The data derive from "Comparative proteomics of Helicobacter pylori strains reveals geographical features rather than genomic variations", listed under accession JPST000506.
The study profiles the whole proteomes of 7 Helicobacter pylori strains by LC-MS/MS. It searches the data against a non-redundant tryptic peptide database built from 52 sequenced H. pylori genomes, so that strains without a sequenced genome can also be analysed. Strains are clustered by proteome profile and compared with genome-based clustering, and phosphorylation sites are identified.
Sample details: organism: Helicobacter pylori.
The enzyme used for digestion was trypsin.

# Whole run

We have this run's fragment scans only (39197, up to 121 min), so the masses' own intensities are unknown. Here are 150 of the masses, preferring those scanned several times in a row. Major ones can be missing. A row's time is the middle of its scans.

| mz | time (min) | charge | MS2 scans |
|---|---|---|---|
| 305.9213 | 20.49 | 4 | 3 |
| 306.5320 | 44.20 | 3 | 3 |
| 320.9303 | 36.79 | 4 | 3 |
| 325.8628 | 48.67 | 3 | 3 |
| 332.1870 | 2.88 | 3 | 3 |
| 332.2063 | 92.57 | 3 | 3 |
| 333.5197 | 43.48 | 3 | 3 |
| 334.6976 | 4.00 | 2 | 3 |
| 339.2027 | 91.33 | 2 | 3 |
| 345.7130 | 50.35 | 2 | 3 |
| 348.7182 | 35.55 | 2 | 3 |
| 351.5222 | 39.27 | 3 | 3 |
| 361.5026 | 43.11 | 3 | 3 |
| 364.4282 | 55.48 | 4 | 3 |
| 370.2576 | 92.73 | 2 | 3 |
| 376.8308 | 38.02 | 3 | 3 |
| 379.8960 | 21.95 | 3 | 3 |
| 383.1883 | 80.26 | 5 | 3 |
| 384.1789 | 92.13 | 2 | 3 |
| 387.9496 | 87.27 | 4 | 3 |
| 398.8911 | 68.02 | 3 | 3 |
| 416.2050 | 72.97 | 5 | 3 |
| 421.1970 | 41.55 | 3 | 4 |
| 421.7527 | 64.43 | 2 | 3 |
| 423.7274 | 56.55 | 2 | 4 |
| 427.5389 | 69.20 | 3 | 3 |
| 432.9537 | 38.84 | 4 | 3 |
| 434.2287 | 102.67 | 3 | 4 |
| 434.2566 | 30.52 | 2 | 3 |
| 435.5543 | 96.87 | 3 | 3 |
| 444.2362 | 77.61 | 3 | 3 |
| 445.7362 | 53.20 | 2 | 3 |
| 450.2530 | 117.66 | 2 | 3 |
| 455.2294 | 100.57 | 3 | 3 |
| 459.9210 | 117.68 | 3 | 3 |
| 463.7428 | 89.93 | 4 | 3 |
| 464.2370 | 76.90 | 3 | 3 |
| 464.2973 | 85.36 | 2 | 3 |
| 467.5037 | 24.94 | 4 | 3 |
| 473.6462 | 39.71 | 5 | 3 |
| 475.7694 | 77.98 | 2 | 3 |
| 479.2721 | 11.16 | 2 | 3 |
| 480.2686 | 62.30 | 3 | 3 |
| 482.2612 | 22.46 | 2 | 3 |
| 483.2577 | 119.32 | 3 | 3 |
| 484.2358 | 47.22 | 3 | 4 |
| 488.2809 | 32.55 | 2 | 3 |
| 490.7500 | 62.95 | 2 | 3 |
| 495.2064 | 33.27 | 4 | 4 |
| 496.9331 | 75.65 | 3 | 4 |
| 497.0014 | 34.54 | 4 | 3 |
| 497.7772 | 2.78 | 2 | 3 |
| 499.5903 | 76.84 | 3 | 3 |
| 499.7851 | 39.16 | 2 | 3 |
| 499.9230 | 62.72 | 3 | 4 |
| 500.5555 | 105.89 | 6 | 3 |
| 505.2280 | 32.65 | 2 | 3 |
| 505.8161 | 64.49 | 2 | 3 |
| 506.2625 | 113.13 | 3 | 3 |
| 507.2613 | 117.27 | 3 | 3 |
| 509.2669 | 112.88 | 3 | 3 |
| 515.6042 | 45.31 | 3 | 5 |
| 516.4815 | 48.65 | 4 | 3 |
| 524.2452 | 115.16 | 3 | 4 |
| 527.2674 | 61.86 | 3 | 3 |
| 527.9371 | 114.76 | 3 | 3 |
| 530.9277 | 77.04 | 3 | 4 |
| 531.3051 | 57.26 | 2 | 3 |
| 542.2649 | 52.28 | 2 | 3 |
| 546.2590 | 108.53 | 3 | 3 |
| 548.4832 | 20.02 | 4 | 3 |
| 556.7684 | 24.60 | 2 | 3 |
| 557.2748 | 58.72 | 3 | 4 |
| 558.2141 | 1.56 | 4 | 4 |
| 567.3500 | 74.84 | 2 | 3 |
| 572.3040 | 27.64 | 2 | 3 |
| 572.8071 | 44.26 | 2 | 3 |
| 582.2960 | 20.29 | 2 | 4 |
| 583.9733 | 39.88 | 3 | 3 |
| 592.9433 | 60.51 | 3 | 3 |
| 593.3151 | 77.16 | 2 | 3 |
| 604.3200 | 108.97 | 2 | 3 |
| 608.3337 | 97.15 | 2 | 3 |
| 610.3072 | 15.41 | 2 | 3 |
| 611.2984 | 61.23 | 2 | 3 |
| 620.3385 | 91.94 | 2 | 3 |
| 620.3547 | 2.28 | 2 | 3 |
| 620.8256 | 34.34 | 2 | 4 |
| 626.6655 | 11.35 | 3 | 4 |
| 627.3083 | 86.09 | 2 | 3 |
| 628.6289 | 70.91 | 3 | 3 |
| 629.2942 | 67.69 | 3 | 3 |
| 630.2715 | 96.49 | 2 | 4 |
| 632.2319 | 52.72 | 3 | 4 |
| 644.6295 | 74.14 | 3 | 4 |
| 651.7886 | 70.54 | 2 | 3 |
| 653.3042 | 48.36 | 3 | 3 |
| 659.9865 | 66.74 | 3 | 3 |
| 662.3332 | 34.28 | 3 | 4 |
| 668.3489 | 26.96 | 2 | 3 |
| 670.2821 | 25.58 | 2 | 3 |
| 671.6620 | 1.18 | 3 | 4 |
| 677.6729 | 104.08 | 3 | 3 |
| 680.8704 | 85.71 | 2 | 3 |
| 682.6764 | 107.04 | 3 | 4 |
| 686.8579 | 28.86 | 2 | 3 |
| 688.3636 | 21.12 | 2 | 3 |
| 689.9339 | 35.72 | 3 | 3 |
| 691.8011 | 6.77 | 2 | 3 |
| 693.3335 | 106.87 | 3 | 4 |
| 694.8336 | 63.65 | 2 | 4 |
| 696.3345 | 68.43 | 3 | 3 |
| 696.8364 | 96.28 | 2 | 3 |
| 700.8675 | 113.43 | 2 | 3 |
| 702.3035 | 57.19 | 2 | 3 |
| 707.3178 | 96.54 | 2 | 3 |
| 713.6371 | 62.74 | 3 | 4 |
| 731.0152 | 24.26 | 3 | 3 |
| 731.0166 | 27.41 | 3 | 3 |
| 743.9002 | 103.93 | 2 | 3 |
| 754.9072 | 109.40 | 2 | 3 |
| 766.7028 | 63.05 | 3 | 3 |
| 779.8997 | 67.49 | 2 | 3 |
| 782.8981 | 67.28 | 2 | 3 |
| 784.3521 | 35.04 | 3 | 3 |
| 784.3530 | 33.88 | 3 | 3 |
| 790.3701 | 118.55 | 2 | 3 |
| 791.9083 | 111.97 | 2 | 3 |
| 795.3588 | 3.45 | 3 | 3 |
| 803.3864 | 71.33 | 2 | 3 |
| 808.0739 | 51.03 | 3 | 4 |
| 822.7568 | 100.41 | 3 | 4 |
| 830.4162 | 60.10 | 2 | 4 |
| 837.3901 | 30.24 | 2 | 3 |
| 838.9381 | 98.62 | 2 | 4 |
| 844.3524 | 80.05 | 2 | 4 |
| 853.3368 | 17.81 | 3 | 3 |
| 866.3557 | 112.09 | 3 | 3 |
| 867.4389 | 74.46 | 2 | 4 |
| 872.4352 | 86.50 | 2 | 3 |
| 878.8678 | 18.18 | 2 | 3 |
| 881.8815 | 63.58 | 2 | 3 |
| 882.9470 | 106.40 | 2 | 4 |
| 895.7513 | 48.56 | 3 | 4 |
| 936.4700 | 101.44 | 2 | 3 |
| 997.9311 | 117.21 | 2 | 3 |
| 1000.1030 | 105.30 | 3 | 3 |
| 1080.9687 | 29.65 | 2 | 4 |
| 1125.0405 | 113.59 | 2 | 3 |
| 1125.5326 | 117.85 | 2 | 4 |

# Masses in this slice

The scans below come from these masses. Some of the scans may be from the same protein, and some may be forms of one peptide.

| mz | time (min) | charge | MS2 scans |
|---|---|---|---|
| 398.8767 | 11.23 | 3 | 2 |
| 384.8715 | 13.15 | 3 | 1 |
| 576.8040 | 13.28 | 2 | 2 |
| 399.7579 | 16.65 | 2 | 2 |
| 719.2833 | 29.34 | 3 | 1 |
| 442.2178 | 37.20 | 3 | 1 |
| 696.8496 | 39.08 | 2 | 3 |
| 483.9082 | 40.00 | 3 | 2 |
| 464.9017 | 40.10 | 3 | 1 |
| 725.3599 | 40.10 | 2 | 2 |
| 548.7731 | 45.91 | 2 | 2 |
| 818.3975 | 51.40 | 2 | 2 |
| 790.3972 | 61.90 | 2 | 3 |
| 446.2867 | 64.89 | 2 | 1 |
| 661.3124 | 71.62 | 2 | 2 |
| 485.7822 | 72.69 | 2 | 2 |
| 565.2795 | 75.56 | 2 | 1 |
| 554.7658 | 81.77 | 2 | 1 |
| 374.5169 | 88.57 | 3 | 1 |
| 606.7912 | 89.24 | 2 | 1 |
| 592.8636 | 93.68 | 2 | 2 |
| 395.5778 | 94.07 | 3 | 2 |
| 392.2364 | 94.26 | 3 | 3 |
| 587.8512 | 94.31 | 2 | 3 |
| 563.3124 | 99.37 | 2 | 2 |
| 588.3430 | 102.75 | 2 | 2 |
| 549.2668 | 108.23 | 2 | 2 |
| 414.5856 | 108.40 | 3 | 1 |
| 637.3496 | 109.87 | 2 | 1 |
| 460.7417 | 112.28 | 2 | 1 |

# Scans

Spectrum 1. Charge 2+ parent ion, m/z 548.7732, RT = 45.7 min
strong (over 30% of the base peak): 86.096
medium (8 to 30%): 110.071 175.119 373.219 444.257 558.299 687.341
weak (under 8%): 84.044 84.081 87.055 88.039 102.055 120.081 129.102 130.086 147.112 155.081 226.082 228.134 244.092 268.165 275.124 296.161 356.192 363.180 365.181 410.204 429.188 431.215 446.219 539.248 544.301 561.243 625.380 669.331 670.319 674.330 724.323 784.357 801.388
Marked peaks: y1 at 175.119, y3 at 373.219, y4 at 444.257, y5 at 558.299, y6 at 687.341, y7 at 801.388, b3 at 296.161, b4 at 410.204, b5 at 539.248, b7 at 724.323, y3-NH3 at 356.192, y6-H2O at 669.331, y6-NH3 at 670.319, y7-NH3 at 784.357, a1 at 84.044, a2 at 155.081, a3 at 268.165, int. NE-H2O at 226.082, int. LN at 228.134, int. NE at 244.092, Imm-L/I at 86.096, Imm-N at 87.055, Imm-E at 102.055
Assignment: (-17.03)-QALNENAPTR, 99%
Source protein: Phosphoglycerate kinase (pgk, P56154)

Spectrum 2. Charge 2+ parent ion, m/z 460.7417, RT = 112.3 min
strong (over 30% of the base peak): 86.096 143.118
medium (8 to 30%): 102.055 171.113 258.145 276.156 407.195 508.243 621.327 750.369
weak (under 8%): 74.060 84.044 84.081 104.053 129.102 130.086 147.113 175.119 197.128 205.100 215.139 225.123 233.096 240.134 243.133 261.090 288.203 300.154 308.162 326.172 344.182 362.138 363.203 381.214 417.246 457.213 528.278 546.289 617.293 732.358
Marked peaks: y1 at 147.113, y2 at 276.156, y3 at 407.195, y4 at 508.243, y5 at 621.327, y6 at 750.369, b2 at 171.113, b3 at 300.154, y1-H2O at 129.102, y1-NH3 at 130.086, y2-H2O at 258.145, y6-H2O at 732.358, a2 at 143.118, int. LT-H2O at 197.128, int. TM-CO at 205.100, int. LT at 215.139, int. LE-H2O at 225.123, int. TM at 233.096, int. LE at 243.133, int. ME at 261.090, int. ELT-H2O at 326.172, int. ELT at 344.182, int. TME at 362.138, Imm-T at 74.060, Imm-E-H2O at 84.044, Imm-K-NH3 at 84.081, Imm-L/I at 86.096, Imm-E at 102.055, Imm-M at 104.053
Assignment: GLELTMEK, 99%
Source protein: Protein GrpE (grpE, A0AAE7DTC8)

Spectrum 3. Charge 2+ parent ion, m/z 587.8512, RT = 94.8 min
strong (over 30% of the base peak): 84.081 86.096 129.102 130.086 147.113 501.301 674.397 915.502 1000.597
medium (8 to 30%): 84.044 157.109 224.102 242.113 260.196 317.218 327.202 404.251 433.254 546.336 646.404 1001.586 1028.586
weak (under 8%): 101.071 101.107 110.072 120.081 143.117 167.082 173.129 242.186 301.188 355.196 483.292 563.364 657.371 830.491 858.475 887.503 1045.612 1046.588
Marked peaks: y1 at 147.113, y2 at 260.196, y3 at 317.218, y4 at 404.251, y5 at 501.301, b3 at 433.254, b4 at 546.336, b5 at 674.397, b7 at 858.475, b8 at 915.502, b9 at 1028.586, y1-H2O at 129.102, y1-NH3 at 130.086, y2-H2O at 242.186, y5-H2O at 483.292, b5-NH3 at 657.371, a5 at 646.404, a7 at 830.491, a8 at 887.503, a9 at 1000.597, int. PSG-H2O at 224.102, int. PSG at 242.113, int. PSGL at 355.196, Imm-Q-NH3 at 84.044, Imm-K-NH3 at 84.081, Imm-L/I at 86.096, Imm-Q at 101.071, Imm-K at 101.107
Assignment: RYILQPSGLK, 99%
Source protein: Large ribosomal subunit protein uL2 (rplB, P56030)

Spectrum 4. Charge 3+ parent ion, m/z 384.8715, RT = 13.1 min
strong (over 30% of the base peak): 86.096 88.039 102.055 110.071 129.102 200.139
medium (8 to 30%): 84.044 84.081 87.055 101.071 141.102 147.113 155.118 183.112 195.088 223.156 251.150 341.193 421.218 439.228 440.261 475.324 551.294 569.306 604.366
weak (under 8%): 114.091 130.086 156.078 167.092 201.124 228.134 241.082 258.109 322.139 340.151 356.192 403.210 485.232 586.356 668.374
Marked peaks: y1 at 147.113, y3 at 341.193, y4 at 440.261, y5 at 569.306, y6 at 668.374, b2 at 228.134, b3 at 356.192, b4 at 485.232, y1-H2O at 129.102, y1-NH3 at 130.086, y5-H2O at 551.294, a1 at 87.055, a2 at 200.139, int. GH-CO at 167.092, int. GH at 195.088, int. QE at 258.109, Imm-E-H2O at 84.044, Imm-K-NH3 at 84.081, Imm-L/I at 86.096, Imm-Q at 101.071, Imm-E at 102.055, Imm-H at 110.071
Assignment: NIQEVEVGHK, 99%
Source protein: a variant or close relative of Phosphoglycerate kinase (pgk, P56154)

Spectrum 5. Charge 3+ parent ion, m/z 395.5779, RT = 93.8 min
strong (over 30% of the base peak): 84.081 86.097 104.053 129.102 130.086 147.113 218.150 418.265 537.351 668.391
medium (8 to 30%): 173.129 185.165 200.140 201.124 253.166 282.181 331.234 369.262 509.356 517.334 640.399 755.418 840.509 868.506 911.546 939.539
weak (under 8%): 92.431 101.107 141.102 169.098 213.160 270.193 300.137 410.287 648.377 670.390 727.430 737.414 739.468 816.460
Marked peaks: y1 at 147.113, y2 at 218.150, y3 at 331.234, y4 at 418.265, y5 at 517.334, y6 at 648.377, y8 at 816.460, b2 at 213.160, b3 at 369.262, b5 at 537.351, b6 at 668.391, y1-H2O at 129.102, y1-NH3 at 130.086, y2-H2O at 200.140, y2-NH3 at 201.124, a2 at 185.165, a5 at 509.356, a6 at 640.399, int. PA-CO at 141.102, int. PA at 169.098, int. LR at 270.193, int. PAM at 300.137, Imm-K-NH3 at 84.081, Imm-L/I at 86.097, Imm-K at 101.107, Imm-M at 104.053
Assignment: VLRPAMVSIAK, 99%
Source protein: Protein GrpE (grpE, A0AAE7DTC8)

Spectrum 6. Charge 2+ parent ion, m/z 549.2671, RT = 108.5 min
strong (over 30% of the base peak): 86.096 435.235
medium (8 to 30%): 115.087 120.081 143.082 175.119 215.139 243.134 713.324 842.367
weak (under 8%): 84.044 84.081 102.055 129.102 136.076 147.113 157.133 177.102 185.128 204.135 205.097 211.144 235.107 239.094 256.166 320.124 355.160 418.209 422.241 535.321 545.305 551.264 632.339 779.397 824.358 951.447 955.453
Marked peaks: y1 at 175.119, y3 at 435.235, y5 at 713.324, y6 at 842.367, y7 at 955.453, b2 at 143.082, b3 at 256.166, y3-NH3 at 418.209, y6-H2O at 824.358, a2 at 115.087, int. AI-CO at 157.133, int. AI at 185.128, int. IE-CO at 215.139, int. IE at 243.134, Imm-E-H2O at 84.044, Imm-L/I at 86.096, Imm-E at 102.055, Imm-Y at 136.076
Assignment: AAIEYDPYR, 99%
Source protein: Large ribosomal subunit protein uL2 (rplB, P56030)

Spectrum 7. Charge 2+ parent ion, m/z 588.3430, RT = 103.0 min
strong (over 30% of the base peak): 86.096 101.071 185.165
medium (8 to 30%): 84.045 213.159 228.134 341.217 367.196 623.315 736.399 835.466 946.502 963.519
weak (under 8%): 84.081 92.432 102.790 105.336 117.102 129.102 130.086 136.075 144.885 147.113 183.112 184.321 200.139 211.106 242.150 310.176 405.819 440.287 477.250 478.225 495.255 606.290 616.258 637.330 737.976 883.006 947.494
Marked peaks: y1 at 147.113, y2 at 310.176, y3 at 367.196, y4 at 495.255, y5 at 623.315, y6 at 736.399, y7 at 835.466, y8 at 963.519, b2 at 213.159, b3 at 341.217, b4 at 440.287, y1-H2O at 129.102, y1-NH3 at 130.086, y4-NH3 at 478.225, y5-NH3 at 606.290, y8-NH3 at 946.502, a2 at 185.165, int. VQ-CO at 200.139, int. VQ at 228.134, int. LQ at 242.150, Imm-Q-NH3 at 84.045, Imm-K-NH3 at 84.081, Imm-L/I at 86.096, Imm-Q at 101.071, Imm-Y at 136.075
Assignment: IVQVLQQGYK, 99%
Source protein: Protein GrpE (grpE, A0AAE7DTC8)

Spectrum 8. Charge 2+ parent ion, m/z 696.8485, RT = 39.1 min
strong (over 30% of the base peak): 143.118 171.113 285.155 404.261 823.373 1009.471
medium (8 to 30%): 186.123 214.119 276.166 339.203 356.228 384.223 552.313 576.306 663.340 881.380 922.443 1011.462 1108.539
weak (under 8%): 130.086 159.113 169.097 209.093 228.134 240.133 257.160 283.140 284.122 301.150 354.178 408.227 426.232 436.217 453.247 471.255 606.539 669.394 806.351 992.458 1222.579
Marked peaks: y3 at 404.261, y5 at 576.306, y6 at 663.340, y7 at 823.373, y8 at 922.443, y9 at 1009.471, y10 at 1108.539, y11 at 1222.579, b2 at 171.113, b3 at 285.155, b4 at 384.223, b5 at 471.255, y1-NH3 at 130.086, y7-NH3 at 806.351, b5-H2O at 453.247, b6-H2O at 552.313, a2 at 143.118, a3 at 257.160, a4 at 356.228, int. NV-CO at 186.123, int. NV at 214.119, int. LN at 228.134, int. NVS-H2O at 283.140, int. NVS at 301.150
Assignment: GLNVSVC(+57.02)SGDTRK, 99%
Source protein: DUF1104 domain-containing protein (HG562_03345, A0A377RZQ2)

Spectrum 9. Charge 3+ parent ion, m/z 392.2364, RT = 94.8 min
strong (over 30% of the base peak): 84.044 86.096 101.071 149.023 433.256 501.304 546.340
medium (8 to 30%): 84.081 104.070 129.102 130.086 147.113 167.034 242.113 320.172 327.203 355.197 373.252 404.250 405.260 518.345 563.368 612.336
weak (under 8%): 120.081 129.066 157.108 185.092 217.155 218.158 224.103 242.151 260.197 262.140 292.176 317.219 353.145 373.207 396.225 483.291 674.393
The same neutral mass as scan 3, at another charge and at about the same time. Recurring here: that scan's b3, b4, b5, y1, y2, y3, y4 and y5.
Marked peaks: y1 at 147.113, y2 at 260.197, y3 at 317.219, y4 at 404.250, y5 at 501.304, b2 at 320.172, b3 at 433.256, b4 at 546.340, b5 at 674.393, y1-H2O at 129.102, y1-NH3 at 130.086, y5-H2O at 483.291, y5-H2O(2+) at 242.151, y6-NH3 at 612.336, a2 at 292.176, a3 at 405.260, a4 at 518.345, int. PS at 185.092, int. PSG-H2O at 224.103, int. PSG at 242.113, int. PSGL at 355.197, Imm-Q-NH3 at 84.044, Imm-K-NH3 at 84.081, Imm-L/I at 86.096, Imm-Q at 101.071
Assignment: RYILQPSGLK, 99%
Source protein: Large ribosomal subunit protein uL2 (rplB, P56030)

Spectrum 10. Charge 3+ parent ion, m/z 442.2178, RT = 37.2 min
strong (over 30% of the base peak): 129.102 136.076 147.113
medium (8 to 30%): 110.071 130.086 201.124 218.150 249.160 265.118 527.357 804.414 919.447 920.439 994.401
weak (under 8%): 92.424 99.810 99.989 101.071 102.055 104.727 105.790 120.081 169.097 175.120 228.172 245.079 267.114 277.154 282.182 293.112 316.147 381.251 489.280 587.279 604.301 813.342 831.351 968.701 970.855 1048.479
Marked peaks: y1 at 147.113, y2 at 218.150, y4 at 489.280, y5 at 604.301, y7 at 804.414, y8 at 919.447, y9 at 1048.479, b2 at 277.154, y1-H2O at 129.102, y1-NH3 at 130.086, y2-NH3 at 201.124, y3-NH3 at 316.147, y5-NH3 at 587.279, a2 at 249.160, int. YE-CO at 265.118, int. YE at 293.112, Imm-E at 102.055, Imm-Y at 136.076
Assignment: IYEDSLDRDAK, 99%
Source protein: Flagellar hook-associated protein 2 (fliD, P96786)

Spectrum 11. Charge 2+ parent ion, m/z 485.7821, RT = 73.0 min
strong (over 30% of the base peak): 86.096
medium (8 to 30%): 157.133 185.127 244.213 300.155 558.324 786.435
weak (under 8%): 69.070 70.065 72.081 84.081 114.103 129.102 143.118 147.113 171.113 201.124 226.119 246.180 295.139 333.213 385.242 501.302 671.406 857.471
Marked peaks: y1 at 147.113, y2 at 246.180, y3 at 333.213, y5 at 501.302, y6 at 558.324, y7 at 671.406, y8 at 786.435, y9 at 857.471, b2 at 185.127, b3 at 300.155, y1-H2O at 129.102, a2 at 157.133, int. IG-CO at 143.118, int. IG at 171.113, int. GPA at 226.119, Imm-P at 70.065, Imm-V at 72.081, Imm-K-NH3 at 84.081, Imm-L/I at 86.096
Assignment: IADIGPASVK, 99%
Source protein: a variant or close relative of Phosphoglycerate kinase (pgk, P56154)

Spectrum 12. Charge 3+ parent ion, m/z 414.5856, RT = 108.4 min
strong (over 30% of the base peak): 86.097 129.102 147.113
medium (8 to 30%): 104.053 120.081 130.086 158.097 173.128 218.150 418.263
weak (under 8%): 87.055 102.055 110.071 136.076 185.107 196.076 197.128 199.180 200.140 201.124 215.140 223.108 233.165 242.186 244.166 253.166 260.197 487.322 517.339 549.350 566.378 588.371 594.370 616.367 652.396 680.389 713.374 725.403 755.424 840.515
Relative to scan 5, the neutral mass is about 57.02 Da heavier. The peaks in common include that scan's y1, y2, y4 and y5. Moved by the same mass: that scan's b5 to 594.370, b6 to 725.403.
Marked peaks: y1 at 147.113, y2 at 218.150, y4 at 418.263, y5 at 517.339, b5 at 594.370, b6 at 725.403, y1-NH3 at 130.086, y2-H2O at 200.140, y2-NH3 at 201.124, b4-H2O(2+) at 253.166, a1 at 129.102, a2 at 242.186, a5 at 566.378, Imm-L/I at 86.097, Imm-M at 104.053
Assignment: (+57.02)-VLRPAMVSIAK, 65%; or something else, 35%
Source protein: Protein GrpE (grpE, A0AAE7DTC8), if the peptide is right

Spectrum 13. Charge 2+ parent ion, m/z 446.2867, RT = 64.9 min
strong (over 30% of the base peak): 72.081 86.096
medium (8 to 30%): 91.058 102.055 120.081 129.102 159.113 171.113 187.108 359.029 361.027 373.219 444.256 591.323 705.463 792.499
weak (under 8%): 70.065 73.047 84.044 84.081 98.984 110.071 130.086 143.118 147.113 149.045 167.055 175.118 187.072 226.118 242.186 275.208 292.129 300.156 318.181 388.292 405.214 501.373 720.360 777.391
Marked peaks: y1 at 147.113, y2 at 275.208, y3 at 388.292, y4 at 501.373, y6 at 705.463, y7 at 792.499, b2 at 187.108, y1-H2O at 129.102, y1-NH3 at 130.086, b3-H2O at 226.118, a2 at 159.113, int. LK at 242.186, int. SGF at 292.129, int. GFL at 318.181, int. SGFL at 405.214, Imm-V at 72.081, Imm-K-NH3 at 84.081, Imm-L/I at 86.096, Imm-F at 120.081
Assignment: VSGFLLKK, 99%
Source protein: Phosphoglycerate kinase (pgk, P56154)

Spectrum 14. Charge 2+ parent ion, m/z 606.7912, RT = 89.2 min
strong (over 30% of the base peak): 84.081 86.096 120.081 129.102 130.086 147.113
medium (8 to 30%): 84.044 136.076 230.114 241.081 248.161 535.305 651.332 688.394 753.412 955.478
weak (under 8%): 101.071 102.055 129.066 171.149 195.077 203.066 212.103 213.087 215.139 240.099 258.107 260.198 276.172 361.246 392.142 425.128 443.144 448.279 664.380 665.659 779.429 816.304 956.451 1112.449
Marked peaks: y1 at 147.113, y2 at 248.161, y3 at 361.246, y4 at 448.279, y5 at 535.305, y7 at 753.412, y9 at 955.478, b2 at 258.107, y1-H2O at 129.102, y1-NH3 at 130.086, b2-H2O at 240.099, b2-NH3 at 241.081, b4-NH3 at 443.144, a1 at 101.071, a2 at 230.114, int. SD at 203.066, int. IT at 215.139, Imm-E-H2O at 84.044, Imm-K-NH3 at 84.081, Imm-L/I at 86.096, Imm-E at 102.055, Imm-F at 120.081
Assignment: QESDFASSITK, 99%
Source protein: CusA/CzcA family heavy metal efflux RND transporter (C2842_04975, A0AAN1MWU2)

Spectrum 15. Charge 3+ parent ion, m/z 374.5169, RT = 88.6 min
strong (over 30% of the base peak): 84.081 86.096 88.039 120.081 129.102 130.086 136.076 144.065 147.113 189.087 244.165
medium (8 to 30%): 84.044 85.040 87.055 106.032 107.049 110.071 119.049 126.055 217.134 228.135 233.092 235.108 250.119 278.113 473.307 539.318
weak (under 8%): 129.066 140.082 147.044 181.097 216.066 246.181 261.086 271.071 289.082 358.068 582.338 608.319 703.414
Marked peaks: y1 at 147.113, y5 at 582.338, b2 at 278.113, y1-H2O at 129.102, y1-NH3 at 130.086, b2-NH3 at 261.086, a1 at 87.055, a2 at 250.119, Imm-K-NH3 at 84.081, Imm-L/I at 86.096, Imm-D at 88.039, Imm-H at 110.071, Imm-F at 120.081, Imm-Y at 136.076
Assignment: NYDFNHALK, 50%; or something else, 50%
Source protein: Chorismate synthase (aroC, P56122), if the peptide is right

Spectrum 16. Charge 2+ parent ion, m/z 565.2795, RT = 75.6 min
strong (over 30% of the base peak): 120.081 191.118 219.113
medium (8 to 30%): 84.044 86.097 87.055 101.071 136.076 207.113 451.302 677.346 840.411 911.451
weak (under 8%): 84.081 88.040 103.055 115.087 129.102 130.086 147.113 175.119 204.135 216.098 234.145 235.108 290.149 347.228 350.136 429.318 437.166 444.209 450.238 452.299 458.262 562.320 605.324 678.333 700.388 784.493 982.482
Marked peaks: y1 at 147.113, y2 at 234.145, y3 at 347.228, y5 at 562.320, y6 at 677.346, y7 at 840.411, y8 at 911.451, y9 at 982.482, b2 at 219.113, b3 at 290.149, y1-H2O at 129.102, y1-NH3 at 130.086, y4-NH3 at 458.262, a2 at 191.118, int. AY-CO at 207.113, int. SQ at 216.098, int. AY at 235.108, int. AYD at 350.136, int. AYDS at 437.166, int. DSQI at 444.209, Imm-Q-NH3 at 84.044, Imm-K-NH3 at 84.081, Imm-L/I at 86.097, Imm-D at 88.040, Imm-Q at 101.071, Imm-F at 120.081, Imm-Y at 136.076
Assignment: FAAYDSQISK, 99%
Source protein: Flagellar hook-associated protein 2 (fliD, P96786)

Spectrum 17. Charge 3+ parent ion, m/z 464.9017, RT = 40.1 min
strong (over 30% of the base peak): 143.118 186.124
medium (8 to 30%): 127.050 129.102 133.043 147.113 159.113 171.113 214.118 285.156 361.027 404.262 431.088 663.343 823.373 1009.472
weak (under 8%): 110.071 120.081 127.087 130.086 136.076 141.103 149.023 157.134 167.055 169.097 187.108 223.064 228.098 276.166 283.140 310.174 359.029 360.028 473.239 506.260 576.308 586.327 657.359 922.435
The same neutral mass as scan 8, in a different charge state. The peaks in common include that scan's b2, b3, y3, y5, y6, y7, y8 and y9.
Marked peaks: y1 at 147.113, y3 at 404.262, y5 at 576.308, y6 at 663.343, y7 at 823.373, y8 at 922.435, y9 at 1009.472, b2 at 171.113, b3 at 285.156, y1-H2O at 129.102, y1-NH3 at 130.086, a2 at 143.118, int. VS-CO at 159.113, int. VS-H2O at 169.097, int. NV-CO at 186.124, int. VS at 187.108, int. NV at 214.118, Imm-C(cam) at 133.043
Assignment: GLNVSVC(+57.02)SGDTRK, 99%
Source protein: DUF1104 domain-containing protein (HG562_03345, A0A377RZQ2)

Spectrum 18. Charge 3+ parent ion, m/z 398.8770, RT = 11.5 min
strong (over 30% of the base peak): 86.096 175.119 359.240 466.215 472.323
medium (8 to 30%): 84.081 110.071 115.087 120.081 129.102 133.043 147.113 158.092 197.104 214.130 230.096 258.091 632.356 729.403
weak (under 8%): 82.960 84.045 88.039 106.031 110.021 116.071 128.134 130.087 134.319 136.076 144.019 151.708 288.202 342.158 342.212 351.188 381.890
Marked peaks: y1 at 175.119, y2 at 288.202, y3 at 359.240, y4 at 472.323, y5 at 632.356, y6 at 729.403, b2 at 214.130, b3 at 351.188, b4 at 466.215, y1-NH3 at 158.092, y3-NH3 at 342.212, b2-NH3 at 197.104, int. PC(+57.02)-CO at 230.096, int. PC(+57.02) at 258.091, Imm-L/I at 86.096, Imm-D at 88.039, Imm-H at 110.071, Imm-C(cam) at 133.043
Assignment: GRHDPC(+57.02)IAIR, 99%
Source protein: Chorismate synthase (aroC, P56122)

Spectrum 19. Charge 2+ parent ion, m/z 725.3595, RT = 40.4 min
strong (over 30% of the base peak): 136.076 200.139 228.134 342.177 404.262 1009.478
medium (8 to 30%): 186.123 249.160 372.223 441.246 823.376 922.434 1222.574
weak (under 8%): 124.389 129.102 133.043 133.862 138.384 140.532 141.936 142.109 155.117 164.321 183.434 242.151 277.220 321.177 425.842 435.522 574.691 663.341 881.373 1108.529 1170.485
Against scan 17, the neutral mass is about 57.02 Da heavier. Shared peaks include that scan's y3, y6, y7, y8 and y9. Shifted by that mass: that scan's b2 to 228.134, b3 to 342.177.
Marked peaks: y3 at 404.262, y6 at 663.341, y7 at 823.376, y8 at 922.434, y9 at 1009.478, y10 at 1108.529, y11 at 1222.574, b2 at 228.134, b3 at 342.177, b4 at 441.246, y1-H2O at 129.102, a2 at 200.139, Imm-C(cam) at 133.043
Assignment: (+57.02)-GLNVSVC(+57.02)SGDTRK, 70%; or something else, 30%
Source protein: DUF1104 domain-containing protein (HG562_03345, A0A377RZQ2), if the peptide is right

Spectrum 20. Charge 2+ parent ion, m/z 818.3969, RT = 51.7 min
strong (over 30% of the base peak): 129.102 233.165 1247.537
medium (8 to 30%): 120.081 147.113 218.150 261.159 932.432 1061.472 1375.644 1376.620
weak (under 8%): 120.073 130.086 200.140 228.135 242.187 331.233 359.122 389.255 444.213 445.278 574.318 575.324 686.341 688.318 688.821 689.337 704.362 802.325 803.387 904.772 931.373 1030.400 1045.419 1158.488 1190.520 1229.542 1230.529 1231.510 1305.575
Marked peaks: y1 at 147.113, y2 at 218.150, y3 at 331.233, y4 at 445.278, y5 at 574.318, y6 at 689.337, y7 at 803.387, y8 at 932.432, y9 at 1061.472, y10 at 1190.520, y11 at 1247.537, y12 at 1375.644, y12(2+) at 688.318, b2 at 261.159, b3 at 389.255, b5 at 575.324, b6 at 704.362, b11 at 1305.575, y1-H2O at 129.102, y1-NH3 at 130.086, y2-H2O at 200.140, y11-H2O at 1229.542, b6-H2O at 686.341, a2 at 233.165, int. NL at 228.135, int. LK at 242.187, int. END at 359.122, Imm-F at 120.081, y12(2+) isotope at 688.821
Assignment: FLKGEEENDENLAK, 99%
Source protein: a variant or close relative of Phosphoglycerate kinase (pgk, P56154)

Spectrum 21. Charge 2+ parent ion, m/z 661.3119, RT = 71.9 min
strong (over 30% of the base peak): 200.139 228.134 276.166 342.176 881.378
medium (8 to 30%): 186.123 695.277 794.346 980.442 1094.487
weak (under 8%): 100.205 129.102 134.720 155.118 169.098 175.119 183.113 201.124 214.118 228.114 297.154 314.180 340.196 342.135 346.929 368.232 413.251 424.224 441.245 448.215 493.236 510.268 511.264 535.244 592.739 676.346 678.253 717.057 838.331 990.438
Marked peaks: y1 at 175.119, y2 at 276.166, y4 at 448.215, y5 at 535.244, y6 at 695.277, y7 at 794.346, y8 at 881.378, y9 at 980.442, y10 at 1094.487, b2 at 228.134, b3 at 342.176, b4 at 441.245, y6-NH3 at 678.253, b5-H2O at 510.268, a2 at 200.139, a3 at 314.180, a4 at 413.251, int. NV-CO at 186.123, int. NV at 214.118
Assignment: (+57.02)-GLNVSVC(+57.02)SGDTR, 65%; or something else, 35%
Source protein: DUF1104 domain-containing protein (HG562_03345, A0A377RZQ2), if the peptide is right

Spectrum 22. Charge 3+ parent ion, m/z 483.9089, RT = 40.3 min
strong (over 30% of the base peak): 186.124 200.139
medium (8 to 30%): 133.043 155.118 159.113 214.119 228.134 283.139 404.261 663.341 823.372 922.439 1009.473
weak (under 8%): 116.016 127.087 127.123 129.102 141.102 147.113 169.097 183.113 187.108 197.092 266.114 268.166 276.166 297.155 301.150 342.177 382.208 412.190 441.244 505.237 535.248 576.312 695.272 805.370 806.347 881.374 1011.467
Relative to scan 17, this peptide measures about 57.02 Da heavier. The peaks in common include scan 17's y1, y3, y5, y6, y7, y8 and y9. Shifted by that mass: that scan's b2 to 228.134, b3 to 342.177.
Marked peaks: y1 at 147.113, y3 at 404.261, y5 at 576.312, y6 at 663.341, y7 at 823.372, y7(2+) at 412.190, y8 at 922.439, y9 at 1009.473, y9(2+) at 505.237, b2 at 228.134, b3 at 342.177, b4 at 441.244, y1-H2O at 129.102, y7-NH3 at 806.347, a2 at 200.139, int. VS-CO at 159.113, int. VS-H2O at 169.097, int. NV-CO at 186.124, int. VS at 187.108, int. NV at 214.119, int. NVS-H2O at 283.139, int. NVS at 301.150, Imm-C(cam) at 133.043
Assignment: (+57.02)-GLNVSVC(+57.02)SGDTRK, 70%; or something else, 30%
Source protein: DUF1104 domain-containing protein (HG562_03345, A0A377RZQ2), if the peptide is right

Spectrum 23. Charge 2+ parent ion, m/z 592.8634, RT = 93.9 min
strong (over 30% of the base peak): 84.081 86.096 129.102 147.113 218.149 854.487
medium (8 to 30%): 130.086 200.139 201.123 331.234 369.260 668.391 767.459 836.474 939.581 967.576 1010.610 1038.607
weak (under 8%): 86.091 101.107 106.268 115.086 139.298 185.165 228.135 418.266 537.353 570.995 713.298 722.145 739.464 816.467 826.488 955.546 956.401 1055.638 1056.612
Same neutral mass as scan 5, in a different charge state and at about the same time. The peaks in common include that scan's b3, b5, b6, y1, y2, y3, y4 and y8.
Marked peaks: y1 at 147.113, y2 at 218.149, y3 at 331.234, y4 at 418.266, y8 at 816.467, b3 at 369.260, b5 at 537.353, b6 at 668.391, b7 at 767.459, b8 at 854.487, b9 at 967.576, b10 at 1038.607, y1-H2O at 129.102, y1-NH3 at 130.086, y2-H2O at 200.139, y2-NH3 at 201.123, y9-NH3 at 955.546, b8-H2O at 836.474, a2 at 185.165, a7 at 739.464, a9 at 939.581, a10 at 1010.610, Imm-K-NH3 at 84.081, Imm-L/I at 86.096, Imm-K at 101.107
Assignment: VLRPAMVSIAK, 99%
Source protein: Protein GrpE (grpE, A0AAE7DTC8)

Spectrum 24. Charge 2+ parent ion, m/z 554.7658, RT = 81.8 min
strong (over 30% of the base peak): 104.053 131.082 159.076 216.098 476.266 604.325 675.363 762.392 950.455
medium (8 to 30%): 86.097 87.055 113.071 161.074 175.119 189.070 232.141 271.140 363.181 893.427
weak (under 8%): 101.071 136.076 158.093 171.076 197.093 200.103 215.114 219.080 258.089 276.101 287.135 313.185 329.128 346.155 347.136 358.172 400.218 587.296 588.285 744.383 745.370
Marked peaks: y1 at 175.119, y2 at 232.141, y3 at 363.181, y4 at 476.266, y5 at 604.325, y6 at 675.363, y7 at 762.392, y8 at 893.427, y9 at 950.455, b2 at 159.076, b3 at 216.098, b4 at 347.136, y1-NH3 at 158.093, y2-NH3 at 215.114, y3-NH3 at 346.155, y5-NH3 at 587.296, y7-H2O at 744.383, y7-NH3 at 745.370, b4-H2O at 329.128, a2 at 131.082, int. GM-CO at 161.074, int. GM at 189.070, int. AQ at 200.103, int. MS at 219.080, int. GMS-H2O at 258.089, int. GMS at 276.101, int. SAQ at 287.135, int. AQI at 313.185, int. SAQI at 400.218, Imm-L/I at 86.097, Imm-Q at 101.071, Imm-M at 104.053
Assignment: SAGMSAQIMGR, 99%
Source protein: Large ribosomal subunit protein uL2 (rplB, P56030)

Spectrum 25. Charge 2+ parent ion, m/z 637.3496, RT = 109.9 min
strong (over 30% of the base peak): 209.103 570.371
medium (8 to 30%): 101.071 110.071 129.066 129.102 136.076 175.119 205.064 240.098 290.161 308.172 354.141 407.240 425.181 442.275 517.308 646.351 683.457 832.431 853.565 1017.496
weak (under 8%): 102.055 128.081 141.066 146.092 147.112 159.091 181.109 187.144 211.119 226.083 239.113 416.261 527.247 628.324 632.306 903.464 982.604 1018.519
Marked peaks: y1 at 147.112, y5 at 570.371, y6 at 683.457, y8 at 853.565, y9 at 982.604, b2 at 205.064, y1-H2O at 129.102, b2-CH4SO at 141.066, b6-CH4SO at 527.247, Imm-E at 102.055
Assignment: M(+15.99)GSEGLIPGLRK, 99%
Source protein: Small ribosomal subunit protein uS14 (rpsZ, P56021)
Likely co-fragmented peptide: QQNAWETIQR, 2+, precursor 637.32. Ions: y1 at 175.119, y3 at 416.261, y4 at 517.308, y5 at 646.351, y6 at 832.431, y7 at 903.464

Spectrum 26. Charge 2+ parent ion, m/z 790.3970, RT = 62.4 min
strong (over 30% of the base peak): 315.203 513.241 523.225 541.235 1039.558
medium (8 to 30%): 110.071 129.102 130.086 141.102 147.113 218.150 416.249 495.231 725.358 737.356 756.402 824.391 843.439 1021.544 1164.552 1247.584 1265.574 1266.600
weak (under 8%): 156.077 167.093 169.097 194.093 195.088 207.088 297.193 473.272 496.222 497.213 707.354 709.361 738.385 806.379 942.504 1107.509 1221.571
Marked peaks: y1 at 147.113, y2 at 218.150, y3 at 315.203, y4 at 416.249, y5 at 473.272, y7 at 756.402, y8 at 843.439, y9 at 942.504, y10 at 1039.558, b6 at 541.235, b8 at 737.356, b9 at 824.391, b11 at 1107.509, b12 at 1164.552, b13 at 1265.574, y1-H2O at 129.102, y1-NH3 at 130.086, y3-H2O at 297.193, y7-H2O at 738.385, y10-H2O at 1021.544, b6-H2O at 523.225, b9-H2O at 806.379, b13-H2O at 1247.584, a6 at 513.241, a8 at 709.361, int. PA-CO at 141.102, int. GH-CO at 167.093, int. PA at 169.097, int. GH at 195.088, Imm-H at 110.071
Assignment: TGTSGHPVSPWGTPAK, 99%
Source protein: Large ribosomal subunit protein uL2 (rplB, P56030)

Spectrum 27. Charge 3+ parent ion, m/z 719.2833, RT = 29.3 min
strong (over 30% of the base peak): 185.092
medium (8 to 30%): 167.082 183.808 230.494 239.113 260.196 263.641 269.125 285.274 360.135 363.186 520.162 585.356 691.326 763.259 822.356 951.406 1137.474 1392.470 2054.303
Marked peaks: y3 at 363.186, y6 at 691.326, y7 at 822.356, y8 at 951.406, y10 at 1137.474, b3 at 360.135, b4 at 520.162, b6 at 763.259
Assignment: (+57.02)-AC(+57.02)AC(+57.02)NEQQGEEMQEASEK, 40%; or something else, 60%
Source protein: Protein GrpE (grpE, A0AAE7DTC8), if the peptide is right

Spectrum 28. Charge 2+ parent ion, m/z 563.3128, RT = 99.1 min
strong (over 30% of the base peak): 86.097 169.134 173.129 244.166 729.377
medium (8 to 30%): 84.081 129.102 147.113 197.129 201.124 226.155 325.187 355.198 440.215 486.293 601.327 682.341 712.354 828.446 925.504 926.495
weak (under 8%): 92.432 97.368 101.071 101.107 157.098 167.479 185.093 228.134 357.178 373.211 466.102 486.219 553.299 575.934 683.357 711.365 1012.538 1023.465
Marked peaks: y1 at 147.113, y2 at 244.166, y3 at 373.211, y4 at 486.293, y5 at 601.327, y6 at 729.377, y7 at 828.446, y8 at 925.504, y9 at 1012.538, b2 at 201.124, y1-H2O at 129.102, y2-H2O at 226.155, y3-H2O at 355.198, y6-H2O at 711.365, y6-NH3 at 712.354, a2 at 173.129, int. SP-CO at 157.098, int. PV-CO at 169.134, int. SP at 185.093, int. PV at 197.129, int. VQ at 228.134, int. PVQ at 325.187, int. QDI at 357.178, int. PVQD at 440.215, int. QDIE at 486.219, int. PVQDI at 553.299, int. PVQDIE at 682.341, Imm-K-NH3 at 84.081, Imm-L/I at 86.097, Imm-Q at 101.071, Imm-K at 101.107
Assignment: ISPVQDIEPK, 99%
Source protein: Phosphoglycerate kinase (pgk, P56154)

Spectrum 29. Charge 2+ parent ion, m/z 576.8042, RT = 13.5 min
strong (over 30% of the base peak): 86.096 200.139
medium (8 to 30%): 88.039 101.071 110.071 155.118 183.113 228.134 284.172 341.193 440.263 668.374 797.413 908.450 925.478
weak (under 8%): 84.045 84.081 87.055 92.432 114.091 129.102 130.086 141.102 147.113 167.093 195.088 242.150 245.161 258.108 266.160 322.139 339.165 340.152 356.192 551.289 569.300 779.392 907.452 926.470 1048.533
The same neutral mass as scan 4, in a different charge state and at about the same time. The peaks in common include scan 4's b2, b3, y1, y3, y4, y5 and y6.
Marked peaks: y1 at 147.113, y2 at 284.172, y3 at 341.193, y4 at 440.263, y5 at 569.300, y6 at 668.374, y7 at 797.413, y8 at 925.478, b2 at 228.134, b3 at 356.192, y1-H2O at 129.102, y1-NH3 at 130.086, y2-H2O at 266.160, y5-H2O at 551.289, y8-NH3 at 908.450, b3-NH3 at 339.165, a1 at 87.055, a2 at 200.139, int. GH-CO at 167.093, int. GH at 195.088, int. IQ at 242.150, int. QE at 258.108, Imm-E-H2O at 84.045, Imm-K-NH3 at 84.081, Imm-L/I at 86.096, Imm-Q at 101.071, Imm-H at 110.071
Assignment: NIQEVEVGHK, 99%
Source protein: a variant or close relative of Phosphoglycerate kinase (pgk, P56154)

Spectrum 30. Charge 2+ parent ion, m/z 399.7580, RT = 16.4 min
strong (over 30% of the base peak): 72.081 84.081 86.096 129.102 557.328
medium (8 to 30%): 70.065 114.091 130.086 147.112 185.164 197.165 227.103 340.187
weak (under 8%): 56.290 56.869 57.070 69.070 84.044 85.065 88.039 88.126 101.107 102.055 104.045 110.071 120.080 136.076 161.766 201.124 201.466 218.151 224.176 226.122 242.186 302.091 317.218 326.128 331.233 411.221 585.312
Marked peaks: y1 at 147.112, y2 at 218.151, y3 at 331.233, y5 at 557.328, b2 at 242.186, y1-H2O at 129.102, y1-NH3 at 130.086, y2-NH3 at 201.124, b2-H2O at 224.176, a1 at 101.107, int. IPE at 340.187, int. PELA at 411.221, Imm-P at 70.065, Imm-E-H2O at 84.044, Imm-K-NH3 at 84.081, Imm-L/I at 86.096, Imm-E at 102.055
Assignment: KIPELAK, 85%; or something else, 15%
Source protein: Sec-independent protein translocase protein TatA (tatA, A0A1Q9JBH0)

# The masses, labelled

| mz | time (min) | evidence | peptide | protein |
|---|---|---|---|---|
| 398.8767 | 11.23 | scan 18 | GRHDPC(+57.02)IAIR | aroC |
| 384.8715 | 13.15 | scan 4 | NIQEVEVGHK | a variant or close relative of pgk |
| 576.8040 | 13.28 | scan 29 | NIQEVEVGHK | a variant or close relative of pgk |
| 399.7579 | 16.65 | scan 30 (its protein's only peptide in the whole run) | KIPELAK | tatA (rests on one peptide) |
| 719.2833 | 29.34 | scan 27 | (+57.02)-AC(+57.02)AC(+57.02)NEQQGEEMQEASEK (only a guess) | grpE, if the peptide is right |
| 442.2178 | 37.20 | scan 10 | IYEDSLDRDAK | fliD |
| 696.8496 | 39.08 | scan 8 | GLNVSVC(+57.02)SGDTRK | DUF1104 domain-containing protein (A0A377RZQ2) |
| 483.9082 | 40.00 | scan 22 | (+57.02)-GLNVSVC(+57.02)SGDTRK (uncertain) | DUF1104 domain-containing protein (A0A377RZQ2), if the peptide is right |
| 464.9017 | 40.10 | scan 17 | GLNVSVC(+57.02)SGDTRK | DUF1104 domain-containing protein (A0A377RZQ2) |
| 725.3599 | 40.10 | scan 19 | (+57.02)-GLNVSVC(+57.02)SGDTRK (uncertain) | DUF1104 domain-containing protein (A0A377RZQ2), if the peptide is right |
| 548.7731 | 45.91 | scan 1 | (-17.03)-QALNENAPTR | pgk |
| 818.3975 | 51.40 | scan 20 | FLKGEEENDENLAK | a variant or close relative of pgk |
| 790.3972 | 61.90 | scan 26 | TGTSGHPVSPWGTPAK | rplB |
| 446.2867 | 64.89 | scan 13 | VSGFLLKK | pgk |
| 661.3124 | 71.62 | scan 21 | (+57.02)-GLNVSVC(+57.02)SGDTR (uncertain) | DUF1104 domain-containing protein (A0A377RZQ2), if the peptide is right |
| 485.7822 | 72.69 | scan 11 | IADIGPASVK | a variant or close relative of pgk |
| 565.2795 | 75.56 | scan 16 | FAAYDSQISK | fliD |
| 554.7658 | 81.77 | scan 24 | SAGMSAQIMGR | rplB |
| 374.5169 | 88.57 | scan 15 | NYDFNHALK (uncertain) | aroC, if the peptide is right |
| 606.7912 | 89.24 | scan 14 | QESDFASSITK | CusA/CzcA family heavy metal efflux RND transporter (A0AAN1MWU2) |
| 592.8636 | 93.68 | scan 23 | VLRPAMVSIAK | grpE |
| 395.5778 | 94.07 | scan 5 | VLRPAMVSIAK | grpE |
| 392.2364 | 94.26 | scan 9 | RYILQPSGLK | rplB |
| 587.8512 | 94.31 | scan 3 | RYILQPSGLK | rplB |
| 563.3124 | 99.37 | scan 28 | ISPVQDIEPK | pgk |
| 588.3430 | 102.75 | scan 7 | IVQVLQQGYK | grpE |
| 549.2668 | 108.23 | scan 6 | AAIEYDPYR | rplB |
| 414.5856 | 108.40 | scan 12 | (+57.02)-VLRPAMVSIAK (uncertain) | grpE, if the peptide is right |
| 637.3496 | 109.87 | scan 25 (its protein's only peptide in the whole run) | M(+15.99)GSEGLIPGLRK | rpsZ (rests on one peptide) |
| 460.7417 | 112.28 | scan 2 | GLELTMEK | grpE |

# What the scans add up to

- Scans 1, 4, 11, 13, 20, 28 and 29: 6 peptides of Phosphoglycerate kinase (pgk, P56154) or of its close relatives.
- Scans 2, 5, 7 and 23: 3 peptides of Protein GrpE (grpE, A0AAE7DTC8). These scans cover residues 118-125, 165-174 and 179-189 of its 191 residues. Scans 12 and 27 may belong here too.
- Scans 3, 6, 9, 24 and 26: 4 peptides of Large ribosomal subunit protein uL2 (rplB, P56030). These scans cover residues 79-87, 102-111, 158-168 and 240-255 of its 276 residues.
- Scans 10 and 16: 2 peptides of Flagellar hook-associated protein 2 (fliD, P96786). These scans cover residues 622-632 and 656-665 of its 685 residues.